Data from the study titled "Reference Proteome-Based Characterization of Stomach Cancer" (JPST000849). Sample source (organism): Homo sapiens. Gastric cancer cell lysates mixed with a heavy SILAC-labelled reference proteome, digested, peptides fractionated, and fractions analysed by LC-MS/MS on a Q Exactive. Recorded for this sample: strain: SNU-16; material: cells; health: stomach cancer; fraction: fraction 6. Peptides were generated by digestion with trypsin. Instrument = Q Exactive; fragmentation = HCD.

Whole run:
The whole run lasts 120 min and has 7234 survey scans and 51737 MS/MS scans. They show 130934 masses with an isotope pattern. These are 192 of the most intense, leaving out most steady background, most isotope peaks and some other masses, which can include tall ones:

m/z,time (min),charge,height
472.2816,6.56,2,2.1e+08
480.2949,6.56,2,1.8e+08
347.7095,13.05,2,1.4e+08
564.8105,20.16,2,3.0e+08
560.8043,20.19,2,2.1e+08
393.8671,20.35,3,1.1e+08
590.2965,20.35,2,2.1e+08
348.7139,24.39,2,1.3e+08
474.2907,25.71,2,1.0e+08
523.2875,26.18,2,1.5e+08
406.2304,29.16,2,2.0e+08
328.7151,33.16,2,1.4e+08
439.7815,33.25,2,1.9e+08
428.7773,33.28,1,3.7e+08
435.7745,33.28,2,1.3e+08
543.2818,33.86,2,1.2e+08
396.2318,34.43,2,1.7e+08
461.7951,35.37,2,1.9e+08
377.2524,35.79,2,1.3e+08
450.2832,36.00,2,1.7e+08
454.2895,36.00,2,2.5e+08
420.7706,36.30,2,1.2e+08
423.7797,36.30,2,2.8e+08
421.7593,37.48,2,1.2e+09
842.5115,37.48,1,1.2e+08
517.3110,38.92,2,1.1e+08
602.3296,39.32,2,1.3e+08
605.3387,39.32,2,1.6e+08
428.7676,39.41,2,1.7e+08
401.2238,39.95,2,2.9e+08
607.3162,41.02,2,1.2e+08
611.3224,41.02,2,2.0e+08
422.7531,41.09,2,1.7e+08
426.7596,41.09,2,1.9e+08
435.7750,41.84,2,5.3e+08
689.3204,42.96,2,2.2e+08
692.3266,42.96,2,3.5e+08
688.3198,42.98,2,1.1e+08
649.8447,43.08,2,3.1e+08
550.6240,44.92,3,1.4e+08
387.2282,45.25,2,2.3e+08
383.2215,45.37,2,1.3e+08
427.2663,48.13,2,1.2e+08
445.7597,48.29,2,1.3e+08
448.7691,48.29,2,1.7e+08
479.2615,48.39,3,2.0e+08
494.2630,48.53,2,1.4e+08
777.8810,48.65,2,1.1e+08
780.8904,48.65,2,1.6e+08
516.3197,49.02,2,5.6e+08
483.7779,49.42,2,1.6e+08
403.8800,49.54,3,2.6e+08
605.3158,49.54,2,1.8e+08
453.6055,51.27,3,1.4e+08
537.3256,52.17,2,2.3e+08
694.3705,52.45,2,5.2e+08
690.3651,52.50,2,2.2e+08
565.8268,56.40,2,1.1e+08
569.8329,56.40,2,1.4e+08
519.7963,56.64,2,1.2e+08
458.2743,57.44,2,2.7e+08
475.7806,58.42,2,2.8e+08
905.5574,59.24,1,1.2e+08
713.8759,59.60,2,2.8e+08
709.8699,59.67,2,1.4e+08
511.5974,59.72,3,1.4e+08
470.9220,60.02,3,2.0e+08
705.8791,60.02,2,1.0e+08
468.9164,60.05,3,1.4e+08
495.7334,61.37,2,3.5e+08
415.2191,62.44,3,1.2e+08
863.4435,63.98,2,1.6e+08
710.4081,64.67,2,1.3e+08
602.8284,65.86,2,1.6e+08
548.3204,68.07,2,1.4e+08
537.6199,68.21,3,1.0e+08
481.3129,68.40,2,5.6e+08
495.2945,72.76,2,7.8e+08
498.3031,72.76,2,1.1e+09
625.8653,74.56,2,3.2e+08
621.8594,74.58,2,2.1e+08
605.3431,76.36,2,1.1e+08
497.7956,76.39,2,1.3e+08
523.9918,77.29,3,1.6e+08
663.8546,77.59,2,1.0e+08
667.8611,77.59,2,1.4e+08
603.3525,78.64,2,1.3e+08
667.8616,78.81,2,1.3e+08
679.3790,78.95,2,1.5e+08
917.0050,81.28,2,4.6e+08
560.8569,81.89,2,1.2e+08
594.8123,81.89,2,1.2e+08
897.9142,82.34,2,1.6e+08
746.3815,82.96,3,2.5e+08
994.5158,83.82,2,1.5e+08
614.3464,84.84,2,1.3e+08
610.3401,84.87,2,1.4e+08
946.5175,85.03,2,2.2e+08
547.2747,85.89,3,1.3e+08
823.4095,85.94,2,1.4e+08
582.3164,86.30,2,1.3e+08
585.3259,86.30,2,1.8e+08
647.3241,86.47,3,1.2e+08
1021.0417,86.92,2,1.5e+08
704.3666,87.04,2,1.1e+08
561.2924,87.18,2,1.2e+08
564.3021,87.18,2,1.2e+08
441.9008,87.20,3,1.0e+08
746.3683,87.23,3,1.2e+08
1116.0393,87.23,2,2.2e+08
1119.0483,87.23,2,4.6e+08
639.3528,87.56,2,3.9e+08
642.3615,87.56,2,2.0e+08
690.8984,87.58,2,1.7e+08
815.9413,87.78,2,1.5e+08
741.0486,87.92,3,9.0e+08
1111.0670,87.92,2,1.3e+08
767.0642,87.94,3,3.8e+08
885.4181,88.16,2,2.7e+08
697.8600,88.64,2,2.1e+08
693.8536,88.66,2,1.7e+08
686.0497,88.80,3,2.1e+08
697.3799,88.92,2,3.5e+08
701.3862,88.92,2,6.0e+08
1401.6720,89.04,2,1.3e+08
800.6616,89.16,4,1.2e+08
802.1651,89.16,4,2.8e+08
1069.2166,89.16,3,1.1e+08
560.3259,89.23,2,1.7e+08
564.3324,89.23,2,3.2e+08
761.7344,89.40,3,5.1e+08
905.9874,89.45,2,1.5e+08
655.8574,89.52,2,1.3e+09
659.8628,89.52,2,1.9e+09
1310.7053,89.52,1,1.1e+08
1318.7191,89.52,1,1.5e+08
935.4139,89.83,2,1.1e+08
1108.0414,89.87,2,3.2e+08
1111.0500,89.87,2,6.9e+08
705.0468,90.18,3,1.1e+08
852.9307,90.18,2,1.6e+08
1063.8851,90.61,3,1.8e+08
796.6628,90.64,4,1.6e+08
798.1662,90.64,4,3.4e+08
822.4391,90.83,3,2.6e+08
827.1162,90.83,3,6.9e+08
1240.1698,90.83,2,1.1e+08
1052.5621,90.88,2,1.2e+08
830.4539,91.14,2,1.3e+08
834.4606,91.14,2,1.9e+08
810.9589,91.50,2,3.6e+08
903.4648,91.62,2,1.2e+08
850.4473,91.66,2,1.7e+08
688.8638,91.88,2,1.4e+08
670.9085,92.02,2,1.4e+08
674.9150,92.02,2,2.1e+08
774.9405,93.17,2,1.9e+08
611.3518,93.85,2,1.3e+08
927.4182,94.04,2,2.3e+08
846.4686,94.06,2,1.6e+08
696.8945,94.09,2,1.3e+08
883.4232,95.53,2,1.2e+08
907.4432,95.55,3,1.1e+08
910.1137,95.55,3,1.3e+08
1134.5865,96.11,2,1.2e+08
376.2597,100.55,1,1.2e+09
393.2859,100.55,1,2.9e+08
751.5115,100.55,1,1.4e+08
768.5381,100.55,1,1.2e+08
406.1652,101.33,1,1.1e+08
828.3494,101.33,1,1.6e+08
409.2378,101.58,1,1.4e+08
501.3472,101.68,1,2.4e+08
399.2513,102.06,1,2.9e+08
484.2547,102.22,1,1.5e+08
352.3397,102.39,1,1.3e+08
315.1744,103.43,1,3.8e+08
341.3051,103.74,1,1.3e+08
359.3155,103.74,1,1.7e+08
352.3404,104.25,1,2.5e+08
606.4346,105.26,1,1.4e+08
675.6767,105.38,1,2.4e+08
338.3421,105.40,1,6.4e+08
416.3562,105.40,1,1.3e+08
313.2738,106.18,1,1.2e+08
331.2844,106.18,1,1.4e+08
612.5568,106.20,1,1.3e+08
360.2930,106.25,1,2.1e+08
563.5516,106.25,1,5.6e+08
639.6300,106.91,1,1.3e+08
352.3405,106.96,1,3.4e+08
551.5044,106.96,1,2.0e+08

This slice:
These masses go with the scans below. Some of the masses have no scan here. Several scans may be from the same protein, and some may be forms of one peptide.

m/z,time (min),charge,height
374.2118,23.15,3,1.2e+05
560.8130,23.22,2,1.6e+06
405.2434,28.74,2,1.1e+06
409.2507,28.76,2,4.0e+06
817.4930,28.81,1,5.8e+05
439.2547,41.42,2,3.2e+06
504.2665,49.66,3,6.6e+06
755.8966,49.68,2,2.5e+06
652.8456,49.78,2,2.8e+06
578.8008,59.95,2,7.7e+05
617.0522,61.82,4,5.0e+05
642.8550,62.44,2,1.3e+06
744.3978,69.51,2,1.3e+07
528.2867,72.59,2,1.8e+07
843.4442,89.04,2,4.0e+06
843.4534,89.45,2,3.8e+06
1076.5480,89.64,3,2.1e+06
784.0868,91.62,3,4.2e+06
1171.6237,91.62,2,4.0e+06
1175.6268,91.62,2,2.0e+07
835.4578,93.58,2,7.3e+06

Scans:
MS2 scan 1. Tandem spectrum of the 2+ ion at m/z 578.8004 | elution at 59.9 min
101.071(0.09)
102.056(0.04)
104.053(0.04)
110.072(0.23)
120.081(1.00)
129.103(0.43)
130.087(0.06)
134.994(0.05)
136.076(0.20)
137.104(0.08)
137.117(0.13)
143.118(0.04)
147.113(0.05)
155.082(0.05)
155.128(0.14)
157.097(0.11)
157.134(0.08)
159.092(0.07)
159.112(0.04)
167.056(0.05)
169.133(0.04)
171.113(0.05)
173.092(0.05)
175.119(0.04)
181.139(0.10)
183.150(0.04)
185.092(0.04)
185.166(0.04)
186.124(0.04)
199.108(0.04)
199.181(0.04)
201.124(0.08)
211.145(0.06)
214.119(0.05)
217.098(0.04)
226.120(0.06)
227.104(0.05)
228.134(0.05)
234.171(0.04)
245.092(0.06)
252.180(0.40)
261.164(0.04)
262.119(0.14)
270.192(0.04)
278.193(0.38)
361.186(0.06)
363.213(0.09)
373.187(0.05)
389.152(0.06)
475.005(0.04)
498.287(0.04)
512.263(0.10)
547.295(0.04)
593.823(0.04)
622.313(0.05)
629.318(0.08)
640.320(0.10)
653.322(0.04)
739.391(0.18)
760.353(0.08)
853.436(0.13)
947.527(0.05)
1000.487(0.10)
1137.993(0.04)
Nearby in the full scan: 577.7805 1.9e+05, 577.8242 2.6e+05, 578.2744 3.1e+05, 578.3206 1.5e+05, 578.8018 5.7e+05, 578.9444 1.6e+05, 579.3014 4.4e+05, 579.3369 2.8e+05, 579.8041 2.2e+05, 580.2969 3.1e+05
Proposed sequence: GVFNVQMEPK[Label:13C(6)15N(2)], confident
Source protein: Eukaryotic translation initiation factor 2 subunit 1 (EIF2S1, P05198)
Peaks accounted for: 155.13: y1 +K[Label:13C(6)15N(2)], 252.18: y2 +P, 512.26: y4 +ME, 640.32: y5 +Q, 739.39: y6 +V, 853.44: y7 +N, 157.10: b2 +GV, 137.12: y1-H2O, 234.17: y2-H2O, 363.21: y3-H2O, 622.31: y5-H2O, 129.10: a2, 186.12: int. NV-CO, 199.11: int. EP-CO, 214.12: int. NV, 227.10: int. EP, 228.13: int. VQ, 262.12: int. FN, 361.19: int. VFN, 389.15: int. QME, 101.07: Q immonium, 102.06: E immonium, 104.05: M immonium, 120.08: F immonium

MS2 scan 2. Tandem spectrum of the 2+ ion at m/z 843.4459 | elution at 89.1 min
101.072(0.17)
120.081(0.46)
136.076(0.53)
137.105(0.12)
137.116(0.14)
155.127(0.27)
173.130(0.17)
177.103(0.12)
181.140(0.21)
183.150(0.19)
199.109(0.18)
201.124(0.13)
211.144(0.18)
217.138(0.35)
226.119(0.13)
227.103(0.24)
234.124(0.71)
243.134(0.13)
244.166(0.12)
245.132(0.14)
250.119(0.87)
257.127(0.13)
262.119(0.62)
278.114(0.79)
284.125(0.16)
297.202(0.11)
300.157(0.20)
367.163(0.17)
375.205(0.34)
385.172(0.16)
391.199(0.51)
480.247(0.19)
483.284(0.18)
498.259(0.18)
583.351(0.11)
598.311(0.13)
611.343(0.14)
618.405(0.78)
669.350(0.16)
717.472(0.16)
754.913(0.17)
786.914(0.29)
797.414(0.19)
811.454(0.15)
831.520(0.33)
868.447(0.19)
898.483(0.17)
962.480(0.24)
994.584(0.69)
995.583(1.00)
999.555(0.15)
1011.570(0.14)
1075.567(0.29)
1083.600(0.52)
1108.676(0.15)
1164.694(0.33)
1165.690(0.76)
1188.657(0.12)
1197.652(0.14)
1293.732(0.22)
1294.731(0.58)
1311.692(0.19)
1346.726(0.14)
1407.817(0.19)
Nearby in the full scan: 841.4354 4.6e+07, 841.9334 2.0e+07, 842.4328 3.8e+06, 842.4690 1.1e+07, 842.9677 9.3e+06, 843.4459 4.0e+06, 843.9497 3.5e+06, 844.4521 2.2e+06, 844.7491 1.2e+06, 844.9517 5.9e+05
Proposed sequence: IPEGTILTM[Oxidation]DMLTVK[Label:13C(6)15N(2)], possible; else IPEGTILTMDM[Oxidation]LTVK[Label:13C(6)15N(2)], unlikely
Source protein: N-acetylneuraminate-9-phosphate synthase (NANS, Q9NR45), if the peptide is right
Fragments explained for the leading candidate: 155.13: y1 +K[Label:13C(6)15N(2)], 962.48: y8, 1075.57: y9 +L, 1188.66: y10 +I, 1346.73: y12 +GT, 786.91: y14++ +PE, 211.14: b2 +IP, 498.26: b5 +EGT, 611.34: b6 +I, 137.12: y1-H2O, 898.48: y8-CH4SO, 1011.57: y9-CH4SO, 754.91: y14-CH4SO++, 480.25: b5-H2O, 183.15: a2, 583.35: a6, 811.45: p-CH4SO++

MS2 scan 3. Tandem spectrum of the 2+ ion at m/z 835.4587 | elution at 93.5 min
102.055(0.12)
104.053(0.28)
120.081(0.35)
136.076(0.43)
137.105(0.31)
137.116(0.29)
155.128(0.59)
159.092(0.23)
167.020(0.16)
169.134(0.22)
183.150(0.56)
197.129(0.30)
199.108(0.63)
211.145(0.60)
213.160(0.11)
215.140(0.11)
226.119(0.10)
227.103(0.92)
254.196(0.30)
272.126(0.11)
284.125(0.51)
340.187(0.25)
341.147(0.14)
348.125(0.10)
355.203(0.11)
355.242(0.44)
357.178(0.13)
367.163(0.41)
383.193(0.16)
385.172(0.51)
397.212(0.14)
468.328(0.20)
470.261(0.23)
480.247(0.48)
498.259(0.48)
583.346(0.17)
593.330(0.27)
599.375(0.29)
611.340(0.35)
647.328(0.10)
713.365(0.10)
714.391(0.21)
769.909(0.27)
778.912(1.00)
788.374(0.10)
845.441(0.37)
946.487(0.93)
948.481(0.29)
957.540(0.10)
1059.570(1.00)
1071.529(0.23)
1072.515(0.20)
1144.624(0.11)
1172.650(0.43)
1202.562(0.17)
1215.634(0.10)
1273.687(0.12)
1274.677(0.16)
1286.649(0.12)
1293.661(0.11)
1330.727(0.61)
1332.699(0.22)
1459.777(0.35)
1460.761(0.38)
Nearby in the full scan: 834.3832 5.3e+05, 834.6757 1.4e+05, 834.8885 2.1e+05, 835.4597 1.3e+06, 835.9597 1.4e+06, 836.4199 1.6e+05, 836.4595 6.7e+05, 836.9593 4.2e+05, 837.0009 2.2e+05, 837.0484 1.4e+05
Proposed sequence: IPEGTILTMDMLTVK[Label:13C(6)15N(2)], confident
Source protein: N-acetylneuraminate-9-phosphate synthase (NANS, Q9NR45)
Peaks accounted for: 155.13: y1 +K[Label:13C(6)15N(2)], 254.20: y2 +V, 355.24: y3 +T, 468.33: y4 +L, 599.38: y5 +M, 714.39: y6 +D, 845.44: y7 +M, 946.49: y8 +T, 1059.57: y9 +L, 1172.65: y10 +I, 1273.69: y11 +T, 1330.73: y12 +G, 1459.78: y13 +E, 778.91: y14++ +P, 211.15: b2 +IP, 340.19: b3 +E, 397.21: b4 +G, 498.26: b5 +T, 611.34: b6 +I, 1071.53: b10, 1202.56: b11 +M, 137.12: y1-H2O, 769.91: y14-H2O++, 480.25: b5-H2O, 593.33: b6-H2O, 183.15: a2, 470.26: a5, 583.35: a6, 197.13: int. TI-H2O, 199.11: int. PE-CO, 215.14: int. TI, 227.10: int. PE, 284.13: int. PEG, 348.13: int. TMD, 385.17: int. PEGT, 102.06: E immonium, 104.05: M immonium

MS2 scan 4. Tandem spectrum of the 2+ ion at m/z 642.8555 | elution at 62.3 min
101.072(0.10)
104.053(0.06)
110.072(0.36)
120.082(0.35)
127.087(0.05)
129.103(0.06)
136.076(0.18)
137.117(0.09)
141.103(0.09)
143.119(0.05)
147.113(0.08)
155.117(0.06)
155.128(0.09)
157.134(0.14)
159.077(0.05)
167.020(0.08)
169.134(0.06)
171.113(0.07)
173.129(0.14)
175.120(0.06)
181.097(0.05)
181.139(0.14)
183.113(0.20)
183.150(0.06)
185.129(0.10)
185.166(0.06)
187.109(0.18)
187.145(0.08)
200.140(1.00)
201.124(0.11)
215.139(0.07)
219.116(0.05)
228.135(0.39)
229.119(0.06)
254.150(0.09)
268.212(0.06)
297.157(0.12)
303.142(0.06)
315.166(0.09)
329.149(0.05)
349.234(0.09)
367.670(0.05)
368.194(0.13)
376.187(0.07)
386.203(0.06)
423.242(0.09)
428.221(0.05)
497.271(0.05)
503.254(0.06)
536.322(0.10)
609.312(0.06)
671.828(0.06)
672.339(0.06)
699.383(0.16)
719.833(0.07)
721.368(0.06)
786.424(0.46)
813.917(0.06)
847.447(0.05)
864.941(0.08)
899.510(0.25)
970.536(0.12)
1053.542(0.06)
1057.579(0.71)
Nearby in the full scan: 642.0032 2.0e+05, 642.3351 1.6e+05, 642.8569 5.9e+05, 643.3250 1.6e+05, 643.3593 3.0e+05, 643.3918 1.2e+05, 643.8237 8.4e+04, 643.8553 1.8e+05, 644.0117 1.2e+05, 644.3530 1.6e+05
Proposed sequence: NISAISYINQR[Label:13C(6)], confident
Source protein: RNA polymerase-associated protein RTF1 homolog (RTF1, Q92541)
Peaks accounted for: 181.14: y1 +R[Label:13C(6)], 423.24: y3 +NQ, 536.32: y4 +I, 699.38: y5 +Y, 786.42: y6 +S, 899.51: y7 +I, 970.54: y8 +A, 1057.58: y9 +S, 228.14: b2 +NI, 315.17: b3 +S, 386.20: b4 +A, 297.16: b3-H2O, 368.19: b4-H2O, 200.14: a2, 157.13: int. AI-CO, 159.08: int. SA, 173.13: int. IS-CO, 183.11: int. IS-H2O, 185.13: int. AI, 201.12: int. IS, 101.07: Q immonium, 136.08: Y immonium

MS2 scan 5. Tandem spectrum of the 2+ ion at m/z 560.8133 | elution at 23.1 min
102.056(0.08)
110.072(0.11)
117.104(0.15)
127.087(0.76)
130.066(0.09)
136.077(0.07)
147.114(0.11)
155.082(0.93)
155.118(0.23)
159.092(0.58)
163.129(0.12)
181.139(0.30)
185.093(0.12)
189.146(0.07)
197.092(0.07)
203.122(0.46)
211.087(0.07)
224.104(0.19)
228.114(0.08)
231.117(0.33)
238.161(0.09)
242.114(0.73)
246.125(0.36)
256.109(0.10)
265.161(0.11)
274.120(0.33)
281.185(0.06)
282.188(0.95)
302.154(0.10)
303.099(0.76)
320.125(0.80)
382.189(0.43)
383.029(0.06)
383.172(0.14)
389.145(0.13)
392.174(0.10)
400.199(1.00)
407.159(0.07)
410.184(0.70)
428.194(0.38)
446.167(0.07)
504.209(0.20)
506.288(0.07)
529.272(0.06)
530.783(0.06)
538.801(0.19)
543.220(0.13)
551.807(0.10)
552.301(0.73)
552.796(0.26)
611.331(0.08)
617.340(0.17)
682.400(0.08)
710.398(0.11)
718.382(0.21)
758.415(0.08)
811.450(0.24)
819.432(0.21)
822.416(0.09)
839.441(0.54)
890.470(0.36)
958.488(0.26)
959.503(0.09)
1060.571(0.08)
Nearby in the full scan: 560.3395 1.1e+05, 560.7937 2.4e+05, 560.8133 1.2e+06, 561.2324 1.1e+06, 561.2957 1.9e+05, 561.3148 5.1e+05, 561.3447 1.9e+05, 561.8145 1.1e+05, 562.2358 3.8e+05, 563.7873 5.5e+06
Proposed sequence: R[Label:13C(6)]AEFTVETR[Label:13C(6)], confident
Source protein: Filamin-A (FLNA, P21333)
Peaks accounted for: 181.14: y1 +R[Label:13C(6)], 282.19: y2 +T, 758.42: y6, 958.49: y8 +AE, 611.33: b5, 710.40: b6 +V, 839.44: b7 +E, 163.13: y1-H2O, 265.16: y2-NH3, 822.42: b7-NH3, 682.40: a6, 551.81: p-H2O++, 552.30: p-NH3++, 102.06: E immonium

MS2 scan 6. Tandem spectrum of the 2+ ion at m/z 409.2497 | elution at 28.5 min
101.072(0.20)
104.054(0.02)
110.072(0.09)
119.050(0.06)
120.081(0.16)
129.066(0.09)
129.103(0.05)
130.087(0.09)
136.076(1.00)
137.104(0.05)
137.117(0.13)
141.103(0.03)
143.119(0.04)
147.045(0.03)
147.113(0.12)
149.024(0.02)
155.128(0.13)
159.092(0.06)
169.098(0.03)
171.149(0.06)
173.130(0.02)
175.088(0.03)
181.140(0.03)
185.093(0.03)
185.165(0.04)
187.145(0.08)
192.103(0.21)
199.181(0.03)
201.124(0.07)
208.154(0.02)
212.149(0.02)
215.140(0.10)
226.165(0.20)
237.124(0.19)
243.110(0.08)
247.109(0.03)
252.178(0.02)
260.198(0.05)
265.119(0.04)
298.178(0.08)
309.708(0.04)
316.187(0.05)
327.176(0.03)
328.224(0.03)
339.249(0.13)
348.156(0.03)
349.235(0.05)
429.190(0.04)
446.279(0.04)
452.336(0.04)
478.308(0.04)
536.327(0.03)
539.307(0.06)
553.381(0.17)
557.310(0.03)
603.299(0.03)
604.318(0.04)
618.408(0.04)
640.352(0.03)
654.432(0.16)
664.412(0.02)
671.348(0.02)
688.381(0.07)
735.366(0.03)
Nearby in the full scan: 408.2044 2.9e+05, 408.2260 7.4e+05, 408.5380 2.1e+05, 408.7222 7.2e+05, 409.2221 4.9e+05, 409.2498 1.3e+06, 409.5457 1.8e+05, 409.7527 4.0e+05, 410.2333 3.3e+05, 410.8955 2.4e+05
Proposed sequence: YTTLIAK[Label:13C(6)15N(2)], confident
Source protein: Testin (TES, Q9UGI8)
Peaks accounted for: 155.13: y1 +K[Label:13C(6)15N(2)], 226.17: y2 +A, 339.25: y3 +I, 452.34: y4 +L, 553.38: y5 +T, 654.43: y6 +T, 265.12: b2 +YT, 137.12: y1-H2O, 208.15: y2-H2O, 247.11: b2-H2O, 348.16: b3-H2O, 237.12: a2, 187.15: int. TL-CO, 215.14: int. TL, 298.18: int. TTL-H2O, 316.19: int. TTL, 328.22: int. TLI, 136.08: Y immonium

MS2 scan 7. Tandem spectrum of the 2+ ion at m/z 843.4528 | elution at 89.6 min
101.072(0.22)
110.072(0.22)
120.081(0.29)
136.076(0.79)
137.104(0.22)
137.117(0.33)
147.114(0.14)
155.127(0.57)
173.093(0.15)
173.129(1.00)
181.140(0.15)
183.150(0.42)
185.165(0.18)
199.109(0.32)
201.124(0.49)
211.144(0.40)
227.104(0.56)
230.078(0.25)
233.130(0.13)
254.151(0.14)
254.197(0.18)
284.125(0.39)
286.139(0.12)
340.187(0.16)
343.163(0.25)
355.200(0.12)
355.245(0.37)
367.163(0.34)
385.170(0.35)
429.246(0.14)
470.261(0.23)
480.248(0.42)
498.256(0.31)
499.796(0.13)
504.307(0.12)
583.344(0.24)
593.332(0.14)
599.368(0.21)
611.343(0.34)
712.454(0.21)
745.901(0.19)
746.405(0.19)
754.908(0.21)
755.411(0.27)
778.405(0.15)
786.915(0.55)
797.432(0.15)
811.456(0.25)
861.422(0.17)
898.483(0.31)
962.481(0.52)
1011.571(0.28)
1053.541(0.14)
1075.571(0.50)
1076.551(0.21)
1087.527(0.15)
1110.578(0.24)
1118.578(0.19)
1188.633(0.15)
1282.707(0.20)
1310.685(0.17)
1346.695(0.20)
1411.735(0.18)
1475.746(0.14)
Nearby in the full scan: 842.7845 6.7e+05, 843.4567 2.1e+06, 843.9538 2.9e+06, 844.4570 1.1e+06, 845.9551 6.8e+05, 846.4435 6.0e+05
Relative to scan 3, the neutral mass is about 15.99 Da heavier. Shared peaks include that scan's b2, b3, b5, b6, y1, y2, y3 and y5. Shifted by that mass: that scan's b10 to 1087.53, y7 to 861.42, y8 to 962.48, y9 to 1075.57, y10 to 1188.63.
Proposed sequence: IPEGTILTM[Oxidation]DMLTVK[Label:13C(6)15N(2)], probable
Source protein: N-acetylneuraminate-9-phosphate synthase (NANS, Q9NR45)
Peaks accounted for: 155.13: y1 +K[Label:13C(6)15N(2)], 254.20: y2 +V, 355.25: y3 +T, 599.37: y5 +ML, 861.42: y7 +M[Oxidation]D, 962.48: y8 +T, 1075.57: y9 +L, 1188.63: y10 +I, 1346.70: y12 +GT, 1475.75: y13 +E, 786.92: y14++ +P, 211.14: b2 +IP, 340.19: b3 +E, 498.26: b5 +GT, 611.34: b6 +I, 1087.53: b10, 137.12: y1-H2O, 797.43: y7-CH4SO, 898.48: y8-CH4SO, 1011.57: y9-CH4SO, 754.91: y14-CH4SO++, 778.41: y14-NH3++, 480.25: b5-H2O, 593.33: b6-H2O, 183.15: a2, 470.26: a5, 583.34: a6, 811.46: p-CH4SO++, 284.13: int. PEG, 385.17: int. PEGT, 755.41: y14-CH4SO++ 13C

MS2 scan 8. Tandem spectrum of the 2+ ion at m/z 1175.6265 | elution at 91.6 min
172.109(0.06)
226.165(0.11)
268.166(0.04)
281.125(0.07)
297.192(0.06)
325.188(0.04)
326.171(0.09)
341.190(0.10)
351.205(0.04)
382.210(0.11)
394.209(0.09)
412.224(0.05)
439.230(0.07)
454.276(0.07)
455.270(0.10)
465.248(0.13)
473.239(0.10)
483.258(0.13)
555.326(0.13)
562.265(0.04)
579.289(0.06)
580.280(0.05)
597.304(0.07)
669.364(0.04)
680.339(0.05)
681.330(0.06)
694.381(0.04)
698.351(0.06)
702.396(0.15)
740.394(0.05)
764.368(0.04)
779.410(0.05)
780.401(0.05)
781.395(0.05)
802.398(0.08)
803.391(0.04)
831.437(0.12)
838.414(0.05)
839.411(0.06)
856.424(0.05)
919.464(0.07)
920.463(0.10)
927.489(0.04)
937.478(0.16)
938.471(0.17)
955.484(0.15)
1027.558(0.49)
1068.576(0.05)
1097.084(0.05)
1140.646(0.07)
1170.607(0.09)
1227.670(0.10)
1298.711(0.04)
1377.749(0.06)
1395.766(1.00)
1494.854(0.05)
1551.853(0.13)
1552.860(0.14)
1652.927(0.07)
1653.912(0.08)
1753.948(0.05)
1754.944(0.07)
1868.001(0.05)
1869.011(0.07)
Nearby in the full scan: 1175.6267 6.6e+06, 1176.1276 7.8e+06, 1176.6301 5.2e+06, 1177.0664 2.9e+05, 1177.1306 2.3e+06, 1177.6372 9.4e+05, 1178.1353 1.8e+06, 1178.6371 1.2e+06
Proposed sequence: ASGPGLNTTGVPASLPVEFTIDAK[Label:13C(6)15N(2)], confident
Source protein: Filamin-A (FLNA, P21333)
Peaks accounted for: 226.17: y2 +AK[Label:13C(6)15N(2)], 341.19: y3 +D, 454.28: y4 +I, 555.33: y5 +T, 702.40: y6 +F, 831.44: y7 +E, 1027.56: y9 +PV, 1140.65: y10 +L, 1227.67: y11 +S, 1298.71: y12 +A, 1395.77: y13 +P, 1494.85: y14 +V, 1551.85: y15 +G, 1753.95: y17 +TT, 1868.00: y18 +N, 483.26: b6, 597.30: b7 +N, 698.35: b8 +T, 856.42: b10 +TG, 955.48: b11 +V, 1377.75: y13-H2O, 465.25: b6-H2O, 579.29: b7-H2O, 580.28: b7-NH3, 680.34: b8-H2O, 681.33: b8-NH3, 781.40: b9-H2O, 838.41: b10-H2O, 937.48: b11-H2O, 938.47: b11-NH3, 927.49: a11, 268.17: int. PGL, 325.19: int. GPGL, 326.17: int. PVE, 382.21: int. PGLN, 473.24: int. PVEF, 839.41: b10-H2O 13C, 1552.86: y15 13C, 1754.94: y17 13C, 1869.01: y18 13C

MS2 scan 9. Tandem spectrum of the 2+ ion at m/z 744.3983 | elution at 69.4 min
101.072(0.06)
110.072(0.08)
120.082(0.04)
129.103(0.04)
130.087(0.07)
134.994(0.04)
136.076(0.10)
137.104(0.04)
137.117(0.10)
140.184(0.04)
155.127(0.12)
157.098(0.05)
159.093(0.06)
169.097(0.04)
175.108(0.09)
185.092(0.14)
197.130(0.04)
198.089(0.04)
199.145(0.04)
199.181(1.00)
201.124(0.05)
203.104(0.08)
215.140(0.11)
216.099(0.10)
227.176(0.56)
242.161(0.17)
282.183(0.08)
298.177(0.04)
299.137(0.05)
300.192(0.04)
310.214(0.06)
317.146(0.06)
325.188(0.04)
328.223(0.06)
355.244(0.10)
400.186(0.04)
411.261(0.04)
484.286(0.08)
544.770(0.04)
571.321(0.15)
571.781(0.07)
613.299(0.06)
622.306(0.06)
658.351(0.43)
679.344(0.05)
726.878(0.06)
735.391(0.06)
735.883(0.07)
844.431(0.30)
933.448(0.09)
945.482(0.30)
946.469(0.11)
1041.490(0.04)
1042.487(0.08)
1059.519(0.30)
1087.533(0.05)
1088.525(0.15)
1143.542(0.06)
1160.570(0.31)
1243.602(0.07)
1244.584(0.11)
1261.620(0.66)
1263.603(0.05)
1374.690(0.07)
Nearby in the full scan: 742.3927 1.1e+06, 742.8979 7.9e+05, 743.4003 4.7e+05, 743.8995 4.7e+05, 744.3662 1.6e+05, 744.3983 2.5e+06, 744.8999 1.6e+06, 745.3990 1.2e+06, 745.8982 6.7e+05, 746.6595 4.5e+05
Proposed sequence: ILTTNTWSSELSK[Label:13C(6)15N(2)], confident
Source protein: UDP-glucose 6-dehydrogenase (UGDH, O60701)
Peaks accounted for: 155.13: y1 +K[Label:13C(6)15N(2)], 242.16: y2 +S, 355.24: y3 +L, 484.29: y4 +E, 571.32: y5 +S, 658.35: y6 +S, 844.43: y7 +W, 945.48: y8 +T, 1059.52: y9 +N, 1160.57: y10 +T, 1261.62: y11 +T, 1374.69: y12 +L, 227.18: b2 +IL, 328.22: b3 +T, 137.12: y1-H2O, 1042.49: y9-NH3, 1143.54: y10-NH3, 571.78: y10-H2O++, 1243.60: y11-H2O, 1244.58: y11-NH3, 622.31: y11-H2O++, 679.34: y12-NH3++, 310.21: b3-H2O, 411.26: b4-H2O, 199.18: a2, 735.39: p-H2O++, 735.88: p-NH3++, 175.11: int. TT-CO, 185.09: int. TT-H2O, 197.13: int. LT-H2O, 198.09: int. TN-H2O, 201.12: int. LS, 203.10: int. TT, 215.14: int. LT, 216.10: int. TN, 299.14: int. TTN-H2O, 317.15: int. TTN, 159.09: W immonium

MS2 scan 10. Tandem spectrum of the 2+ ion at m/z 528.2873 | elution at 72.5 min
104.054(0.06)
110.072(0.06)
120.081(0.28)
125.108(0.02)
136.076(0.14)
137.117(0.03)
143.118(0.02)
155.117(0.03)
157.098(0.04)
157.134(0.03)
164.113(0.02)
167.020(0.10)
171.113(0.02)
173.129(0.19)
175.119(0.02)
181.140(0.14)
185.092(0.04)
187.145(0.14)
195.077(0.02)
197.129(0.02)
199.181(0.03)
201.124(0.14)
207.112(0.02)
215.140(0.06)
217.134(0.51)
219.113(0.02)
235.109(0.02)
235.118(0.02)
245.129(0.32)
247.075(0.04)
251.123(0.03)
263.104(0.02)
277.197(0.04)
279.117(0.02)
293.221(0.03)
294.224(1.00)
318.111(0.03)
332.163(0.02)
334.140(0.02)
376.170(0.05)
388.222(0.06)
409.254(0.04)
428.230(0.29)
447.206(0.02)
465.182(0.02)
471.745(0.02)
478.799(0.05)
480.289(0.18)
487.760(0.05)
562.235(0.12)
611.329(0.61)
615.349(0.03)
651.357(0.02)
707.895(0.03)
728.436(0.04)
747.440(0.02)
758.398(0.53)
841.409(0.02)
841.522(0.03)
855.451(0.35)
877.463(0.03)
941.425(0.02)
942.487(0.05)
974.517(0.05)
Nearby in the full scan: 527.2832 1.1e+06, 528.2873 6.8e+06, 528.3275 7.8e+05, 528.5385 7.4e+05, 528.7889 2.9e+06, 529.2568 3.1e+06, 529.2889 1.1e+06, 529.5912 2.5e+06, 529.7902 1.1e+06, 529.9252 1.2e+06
Proposed sequence: LSPFMADIR[Label:13C(6)], confident
Source protein: Filamin-A (FLNA, P21333)
Peaks accounted for: 181.14: y1 +R[Label:13C(6)], 294.22: y2 +I, 409.25: y3 +D, 480.29: y4 +A, 611.33: y5 +M, 758.40: y6 +F, 855.45: y7 +P, 428.23: y7++, 942.49: y8 +S, 471.75: y8++, 201.12: b2 +LS, 164.11: y1-NH3, 277.20: y2-NH3, 173.13: a2, 157.10: int. SP-CO, 185.09: int. SP, 217.13: int. PF-CO, 245.13: int. PF, 251.12: int. FM-CO, 279.12: int. FM, 318.11: int. MAD, 332.16: int. SPF, 376.17: int. PFM, 447.21: int. PFMA, 465.18: int. FMAD, 562.24: int. PFMAD, 104.05: M immonium, 120.08: F immonium

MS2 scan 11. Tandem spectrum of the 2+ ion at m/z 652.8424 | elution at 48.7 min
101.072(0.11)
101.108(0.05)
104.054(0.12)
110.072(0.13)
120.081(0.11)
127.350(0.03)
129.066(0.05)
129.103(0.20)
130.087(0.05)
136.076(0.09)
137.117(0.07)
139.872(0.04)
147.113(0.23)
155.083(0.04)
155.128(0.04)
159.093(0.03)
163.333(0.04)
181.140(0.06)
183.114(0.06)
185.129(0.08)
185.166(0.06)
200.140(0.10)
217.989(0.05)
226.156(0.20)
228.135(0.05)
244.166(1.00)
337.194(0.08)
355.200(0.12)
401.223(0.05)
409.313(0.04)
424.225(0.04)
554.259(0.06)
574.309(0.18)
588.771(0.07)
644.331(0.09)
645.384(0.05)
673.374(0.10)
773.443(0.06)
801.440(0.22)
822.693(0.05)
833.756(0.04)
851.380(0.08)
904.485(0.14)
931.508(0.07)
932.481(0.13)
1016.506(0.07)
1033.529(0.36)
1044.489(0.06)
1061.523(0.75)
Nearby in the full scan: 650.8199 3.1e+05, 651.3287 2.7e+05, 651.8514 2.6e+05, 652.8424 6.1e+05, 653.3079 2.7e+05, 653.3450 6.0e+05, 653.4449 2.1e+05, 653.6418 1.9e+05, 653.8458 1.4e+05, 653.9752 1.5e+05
Proposed sequence: RGVFNVQMEPK, confident
Source protein: Eukaryotic translation initiation factor 2 subunit 1 (EIF2S1, P05198)
Peaks accounted for: 147.11: y1 +K, 244.17: y2 +P, 574.31: b5, 673.37: b6 +V, 337.19: b6++, 801.44: b7 +Q, 401.22: b7++, 932.48: b8 +M, 1061.52: b9 +E, 129.10: y1-H2O, 130.09: y1-NH3, 226.16: y2-H2O, 355.20: y3-H2O, 1044.49: b9-NH3, 645.38: a6, 773.44: a7, 904.49: a8, 1033.53: a9, 644.33: p-NH3++, 200.14: int. VQ-CO, 228.14: int. VQ, 101.07: Q immonium, 101.11: K immonium, 104.05: M immonium, 120.08: F immonium

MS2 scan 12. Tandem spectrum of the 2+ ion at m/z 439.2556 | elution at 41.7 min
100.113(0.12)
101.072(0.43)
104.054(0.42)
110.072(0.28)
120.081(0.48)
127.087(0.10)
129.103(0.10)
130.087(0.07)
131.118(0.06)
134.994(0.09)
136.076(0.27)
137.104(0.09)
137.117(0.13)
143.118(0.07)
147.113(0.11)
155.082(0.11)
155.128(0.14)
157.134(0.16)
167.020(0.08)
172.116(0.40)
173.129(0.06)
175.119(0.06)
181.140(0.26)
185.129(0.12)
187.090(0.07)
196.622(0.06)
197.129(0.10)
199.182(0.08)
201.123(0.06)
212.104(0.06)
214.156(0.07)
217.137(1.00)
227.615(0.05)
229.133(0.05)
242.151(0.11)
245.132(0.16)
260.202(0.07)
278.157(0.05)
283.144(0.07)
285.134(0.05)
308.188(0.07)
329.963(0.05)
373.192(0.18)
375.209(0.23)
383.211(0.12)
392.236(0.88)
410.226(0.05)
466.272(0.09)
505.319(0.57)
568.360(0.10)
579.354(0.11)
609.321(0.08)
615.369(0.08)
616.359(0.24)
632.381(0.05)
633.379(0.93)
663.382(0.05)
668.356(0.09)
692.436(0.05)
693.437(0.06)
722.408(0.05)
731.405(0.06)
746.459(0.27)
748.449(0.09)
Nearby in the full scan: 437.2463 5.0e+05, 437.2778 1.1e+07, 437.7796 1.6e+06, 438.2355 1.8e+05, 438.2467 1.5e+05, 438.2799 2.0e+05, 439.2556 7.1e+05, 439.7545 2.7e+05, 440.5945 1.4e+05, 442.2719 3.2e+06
Proposed sequence: MLQIPNR[Label:13C(6)], confident
Source protein: Large ribosomal subunit protein bL17m (MRPL17, Q9NRX2)
Peaks accounted for: 181.14: y1 +R[Label:13C(6)], 392.24: y3 +PN, 505.32: y4 +I, 633.38: y5 +Q, 746.46: y6 +L, 245.13: b2 +ML, 373.19: b3 +Q, 278.16: y2-NH3, 375.21: y3-NH3, 217.14: a2, 212.10: int. PN, 214.16: int. LQ-CO, 242.15: int. LQ, 101.07: Q immonium, 104.05: M immonium

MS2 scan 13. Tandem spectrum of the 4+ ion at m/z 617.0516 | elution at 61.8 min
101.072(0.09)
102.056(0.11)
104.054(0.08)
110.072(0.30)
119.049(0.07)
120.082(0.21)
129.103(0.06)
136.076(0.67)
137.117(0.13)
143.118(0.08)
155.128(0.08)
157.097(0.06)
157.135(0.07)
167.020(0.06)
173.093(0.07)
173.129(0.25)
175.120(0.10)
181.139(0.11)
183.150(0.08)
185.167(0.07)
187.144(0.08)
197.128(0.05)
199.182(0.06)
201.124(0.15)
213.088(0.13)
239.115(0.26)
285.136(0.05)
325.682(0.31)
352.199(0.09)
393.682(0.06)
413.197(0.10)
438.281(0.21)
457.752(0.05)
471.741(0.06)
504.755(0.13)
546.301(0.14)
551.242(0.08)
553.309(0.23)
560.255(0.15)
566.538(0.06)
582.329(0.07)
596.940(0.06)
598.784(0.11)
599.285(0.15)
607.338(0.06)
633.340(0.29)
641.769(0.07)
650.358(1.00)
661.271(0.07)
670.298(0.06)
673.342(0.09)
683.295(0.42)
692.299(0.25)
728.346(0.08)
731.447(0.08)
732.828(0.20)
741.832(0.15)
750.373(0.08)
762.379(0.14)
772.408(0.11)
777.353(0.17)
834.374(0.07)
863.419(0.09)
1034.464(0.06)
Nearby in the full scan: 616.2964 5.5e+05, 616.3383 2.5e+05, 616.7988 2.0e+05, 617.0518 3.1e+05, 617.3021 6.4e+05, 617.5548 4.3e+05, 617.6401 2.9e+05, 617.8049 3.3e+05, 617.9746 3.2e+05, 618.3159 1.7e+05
Proposed sequence: THIQDNHDGTYTVAYVPDVTGR[Label:13C(6)], confident
Source protein: Filamin-A (FLNA, P21333)
Peaks accounted for: 181.14: y1 +R[Label:13C(6)], 438.28: y4 +VTG, 553.31: y5 +D, 650.36: y6 +P, 325.68: y6++, 239.12: b2 +TH, 352.20: b3 +I, 641.77: b11++, 692.30: b12++ +T, 741.83: b13++ +V, 777.35: b14++ +A, 633.34: y6-NH3, 551.24: b10-H2O++, 683.30: b12-H2O++, 732.83: b13-H2O++, 173.13: int. TV-CO, 197.13: int. VP, 201.12: int. TV, 213.09: int. PD, 101.07: Q immonium, 110.07: H immonium, 136.08: Y immonium

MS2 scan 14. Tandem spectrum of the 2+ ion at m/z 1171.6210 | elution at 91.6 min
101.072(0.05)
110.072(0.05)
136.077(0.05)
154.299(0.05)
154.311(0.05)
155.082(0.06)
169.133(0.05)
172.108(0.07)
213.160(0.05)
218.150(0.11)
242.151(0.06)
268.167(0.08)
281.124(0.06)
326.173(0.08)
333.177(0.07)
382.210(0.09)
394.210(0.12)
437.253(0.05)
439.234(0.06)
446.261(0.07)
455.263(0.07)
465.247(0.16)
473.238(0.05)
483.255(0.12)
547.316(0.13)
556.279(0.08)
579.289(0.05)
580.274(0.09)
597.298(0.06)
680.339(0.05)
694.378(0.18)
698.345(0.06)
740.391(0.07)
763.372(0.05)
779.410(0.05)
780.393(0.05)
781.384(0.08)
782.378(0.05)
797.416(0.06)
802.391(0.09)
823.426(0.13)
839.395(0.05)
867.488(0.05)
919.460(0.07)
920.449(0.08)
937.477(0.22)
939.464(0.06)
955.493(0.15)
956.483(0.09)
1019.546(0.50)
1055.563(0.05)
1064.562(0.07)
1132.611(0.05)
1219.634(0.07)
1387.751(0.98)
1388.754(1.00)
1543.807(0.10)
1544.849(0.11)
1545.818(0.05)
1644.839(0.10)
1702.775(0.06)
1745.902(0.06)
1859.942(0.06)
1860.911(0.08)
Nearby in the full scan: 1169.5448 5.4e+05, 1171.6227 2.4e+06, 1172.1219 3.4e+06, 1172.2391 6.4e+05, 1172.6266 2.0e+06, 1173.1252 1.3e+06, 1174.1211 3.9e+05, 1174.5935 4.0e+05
Relative to scan 8, this peptide measures about 8.01 Da lighter. Recurring here: scan 8's b6, b7, b8 and b11. Shifted by that mass: that scan's y2 to 218.15, y3 to 333.18, y4 to 446.26, y5 to 547.32, y6 to 694.38.
Proposed sequence: ASGPGLNTTGVPASLPVEFTIDAK, confident
Source protein: Filamin-A (FLNA, P21333)
Peaks accounted for: 218.15: y2 +AK, 333.18: y3 +D, 446.26: y4 +I, 547.32: y5 +T, 694.38: y6 +F, 823.43: y7 +E, 1019.55: y9 +PV, 1132.61: y10 +L, 1219.63: y11 +S, 1387.75: y13 +PA, 1543.81: y15 +GV, 1745.90: y17 +TT, 1859.94: y18 +N, 483.26: b6, 597.30: b7 +N, 698.35: b8 +T, 955.49: b11 +TGV, 1055.56: y21-NH3++, 465.25: b6-H2O, 579.29: b7-H2O, 580.27: b7-NH3, 680.34: b8-H2O, 781.38: b9-H2O, 782.38: b9-NH3, 839.40: b10-NH3, 937.48: b11-H2O, 455.26: a6, 155.08: int. GP, 268.17: int. PGL, 326.17: int. PVE, 382.21: int. PGLN, 473.24: int. PVEF, 1388.75: y13 13C

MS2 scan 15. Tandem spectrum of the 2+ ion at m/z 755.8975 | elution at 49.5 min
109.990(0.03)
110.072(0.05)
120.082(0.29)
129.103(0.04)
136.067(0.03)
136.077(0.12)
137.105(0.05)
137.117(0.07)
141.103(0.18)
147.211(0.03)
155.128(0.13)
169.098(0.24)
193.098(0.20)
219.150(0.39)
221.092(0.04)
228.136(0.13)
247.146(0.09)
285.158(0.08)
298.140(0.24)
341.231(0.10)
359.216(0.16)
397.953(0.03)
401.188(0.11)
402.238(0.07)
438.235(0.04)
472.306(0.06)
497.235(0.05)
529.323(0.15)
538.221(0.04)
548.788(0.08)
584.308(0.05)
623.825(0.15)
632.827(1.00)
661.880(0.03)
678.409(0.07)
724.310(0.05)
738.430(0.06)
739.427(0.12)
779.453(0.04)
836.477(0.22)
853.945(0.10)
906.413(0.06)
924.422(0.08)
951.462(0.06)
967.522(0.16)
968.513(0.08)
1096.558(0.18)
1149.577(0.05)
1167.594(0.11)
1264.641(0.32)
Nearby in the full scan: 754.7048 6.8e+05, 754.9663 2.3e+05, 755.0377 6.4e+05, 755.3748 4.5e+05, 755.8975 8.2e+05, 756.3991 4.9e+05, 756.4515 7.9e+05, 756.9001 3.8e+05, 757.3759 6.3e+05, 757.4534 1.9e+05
Proposed sequence: FVPAEMGTHTVSVK[Label:13C(6)15N(2)], confident
Source protein: Filamin-A (FLNA, P21333)
Peaks accounted for: 155.13: y1 +K[Label:13C(6)15N(2)], 341.23: y3 +SV, 678.41: y6 +HTV, 779.45: y7 +T, 836.48: y8 +G, 967.52: y9 +M, 1096.56: y10 +E, 548.79: y10++, 1167.59: y11 +A, 584.31: y11++, 1264.64: y12 +P, 632.83: y12++, 247.15: b2 +FV, 137.12: y1-H2O, 1149.58: y11-H2O, 623.83: y12-H2O++, 219.15: a2, 141.10: int. PA-CO, 169.10: int. PA, 298.14: int. PAE, 110.07: H immonium, 120.08: F immonium

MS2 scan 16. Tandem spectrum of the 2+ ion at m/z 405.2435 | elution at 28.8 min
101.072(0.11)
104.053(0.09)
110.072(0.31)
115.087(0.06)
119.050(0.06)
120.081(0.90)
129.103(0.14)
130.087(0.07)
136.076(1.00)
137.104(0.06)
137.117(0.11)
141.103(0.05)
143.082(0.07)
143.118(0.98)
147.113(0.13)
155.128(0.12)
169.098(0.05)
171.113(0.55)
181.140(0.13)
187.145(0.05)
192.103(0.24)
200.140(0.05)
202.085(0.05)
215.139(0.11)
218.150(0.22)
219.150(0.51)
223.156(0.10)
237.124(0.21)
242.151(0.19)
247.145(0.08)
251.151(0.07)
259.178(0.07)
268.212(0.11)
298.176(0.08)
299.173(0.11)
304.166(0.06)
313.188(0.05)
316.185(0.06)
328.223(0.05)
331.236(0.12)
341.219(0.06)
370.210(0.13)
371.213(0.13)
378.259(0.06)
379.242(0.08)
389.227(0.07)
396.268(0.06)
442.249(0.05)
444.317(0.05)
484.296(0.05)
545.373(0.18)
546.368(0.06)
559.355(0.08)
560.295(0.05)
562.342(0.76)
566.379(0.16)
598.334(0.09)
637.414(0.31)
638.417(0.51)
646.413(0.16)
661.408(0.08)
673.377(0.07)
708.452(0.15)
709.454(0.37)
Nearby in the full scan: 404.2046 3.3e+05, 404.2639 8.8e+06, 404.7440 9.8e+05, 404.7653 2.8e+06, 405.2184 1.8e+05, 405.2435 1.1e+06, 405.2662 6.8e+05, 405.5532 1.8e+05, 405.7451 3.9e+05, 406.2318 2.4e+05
Relative to scan 6, this peptide measures about 8.01 Da lighter. Shifted by that mass: that scan's y1 to 147.11, y2 to 218.15, y3 to 331.24, y4 to 444.32, y5 to 545.37.
Proposed sequence: YTTLIAK, confident
Source protein: Testin (TES, Q9UGI8)
Peaks accounted for: 147.11: y1 +K, 218.15: y2 +A, 331.24: y3 +I, 444.32: y4 +L, 545.37: y5 +T, 646.41: y6 +T, 129.10: y1-H2O, 130.09: y1-NH3, 200.14: y2-H2O, 237.12: a2, 136.08: Y immonium

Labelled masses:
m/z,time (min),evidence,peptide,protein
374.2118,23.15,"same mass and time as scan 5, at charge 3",R[Label:13C(6)]AEFTVETR[Label:13C(6)],FLNA
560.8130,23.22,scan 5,R[Label:13C(6)]AEFTVETR[Label:13C(6)],FLNA
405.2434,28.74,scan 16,YTTLIAK,TES
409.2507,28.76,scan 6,YTTLIAK[Label:13C(6)15N(2)],TES
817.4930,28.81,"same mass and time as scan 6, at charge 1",YTTLIAK[Label:13C(6)15N(2)],TES
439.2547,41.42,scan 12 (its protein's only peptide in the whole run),MLQIPNR[Label:13C(6)],MRPL17 (rests on one peptide)
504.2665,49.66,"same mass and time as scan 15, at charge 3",FVPAEMGTHTVSVK[Label:13C(6)15N(2)],FLNA
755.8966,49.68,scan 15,FVPAEMGTHTVSVK[Label:13C(6)15N(2)],FLNA
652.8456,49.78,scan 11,RGVFNVQMEPK,EIF2S1
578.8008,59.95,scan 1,GVFNVQMEPK[Label:13C(6)15N(2)],EIF2S1
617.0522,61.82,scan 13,THIQDNHDGTYTVAYVPDVTGR[Label:13C(6)],FLNA
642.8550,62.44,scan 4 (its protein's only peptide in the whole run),NISAISYINQR[Label:13C(6)],RTF1 (rests on one peptide)
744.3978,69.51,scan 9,ILTTNTWSSELSK[Label:13C(6)15N(2)],UGDH
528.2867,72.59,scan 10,LSPFMADIR[Label:13C(6)],FLNA
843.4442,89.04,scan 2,IPEGTILTM[Oxidation]DMLTVK[Label:13C(6)15N(2)] (only a guess),"NANS, if the peptide is right"
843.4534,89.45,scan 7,IPEGTILTM[Oxidation]DMLTVK[Label:13C(6)15N(2)],NANS
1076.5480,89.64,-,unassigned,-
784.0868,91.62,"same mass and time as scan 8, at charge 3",ASGPGLNTTGVPASLPVEFTIDAK[Label:13C(6)15N(2)],FLNA
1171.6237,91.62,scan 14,ASGPGLNTTGVPASLPVEFTIDAK,FLNA
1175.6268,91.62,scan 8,ASGPGLNTTGVPASLPVEFTIDAK[Label:13C(6)15N(2)],FLNA
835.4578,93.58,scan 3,IPEGTILTMDMLTVK[Label:13C(6)15N(2)],NANS

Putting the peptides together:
- Scans 1 and 11: 2 peptides of Eukaryotic translation initiation factor 2 subunit 1 (EIF2S1, P05198). These scans cover residues 266-276 of its 315 residues.
- Scans 5, 8, 10, 13, 14 and 15: 5 peptides of Filamin-A (FLNA, P21333). These scans cover residues 301-309, 656-664, 1550-1573, 1594-1615 and 2202-2215 of its 2647 residues.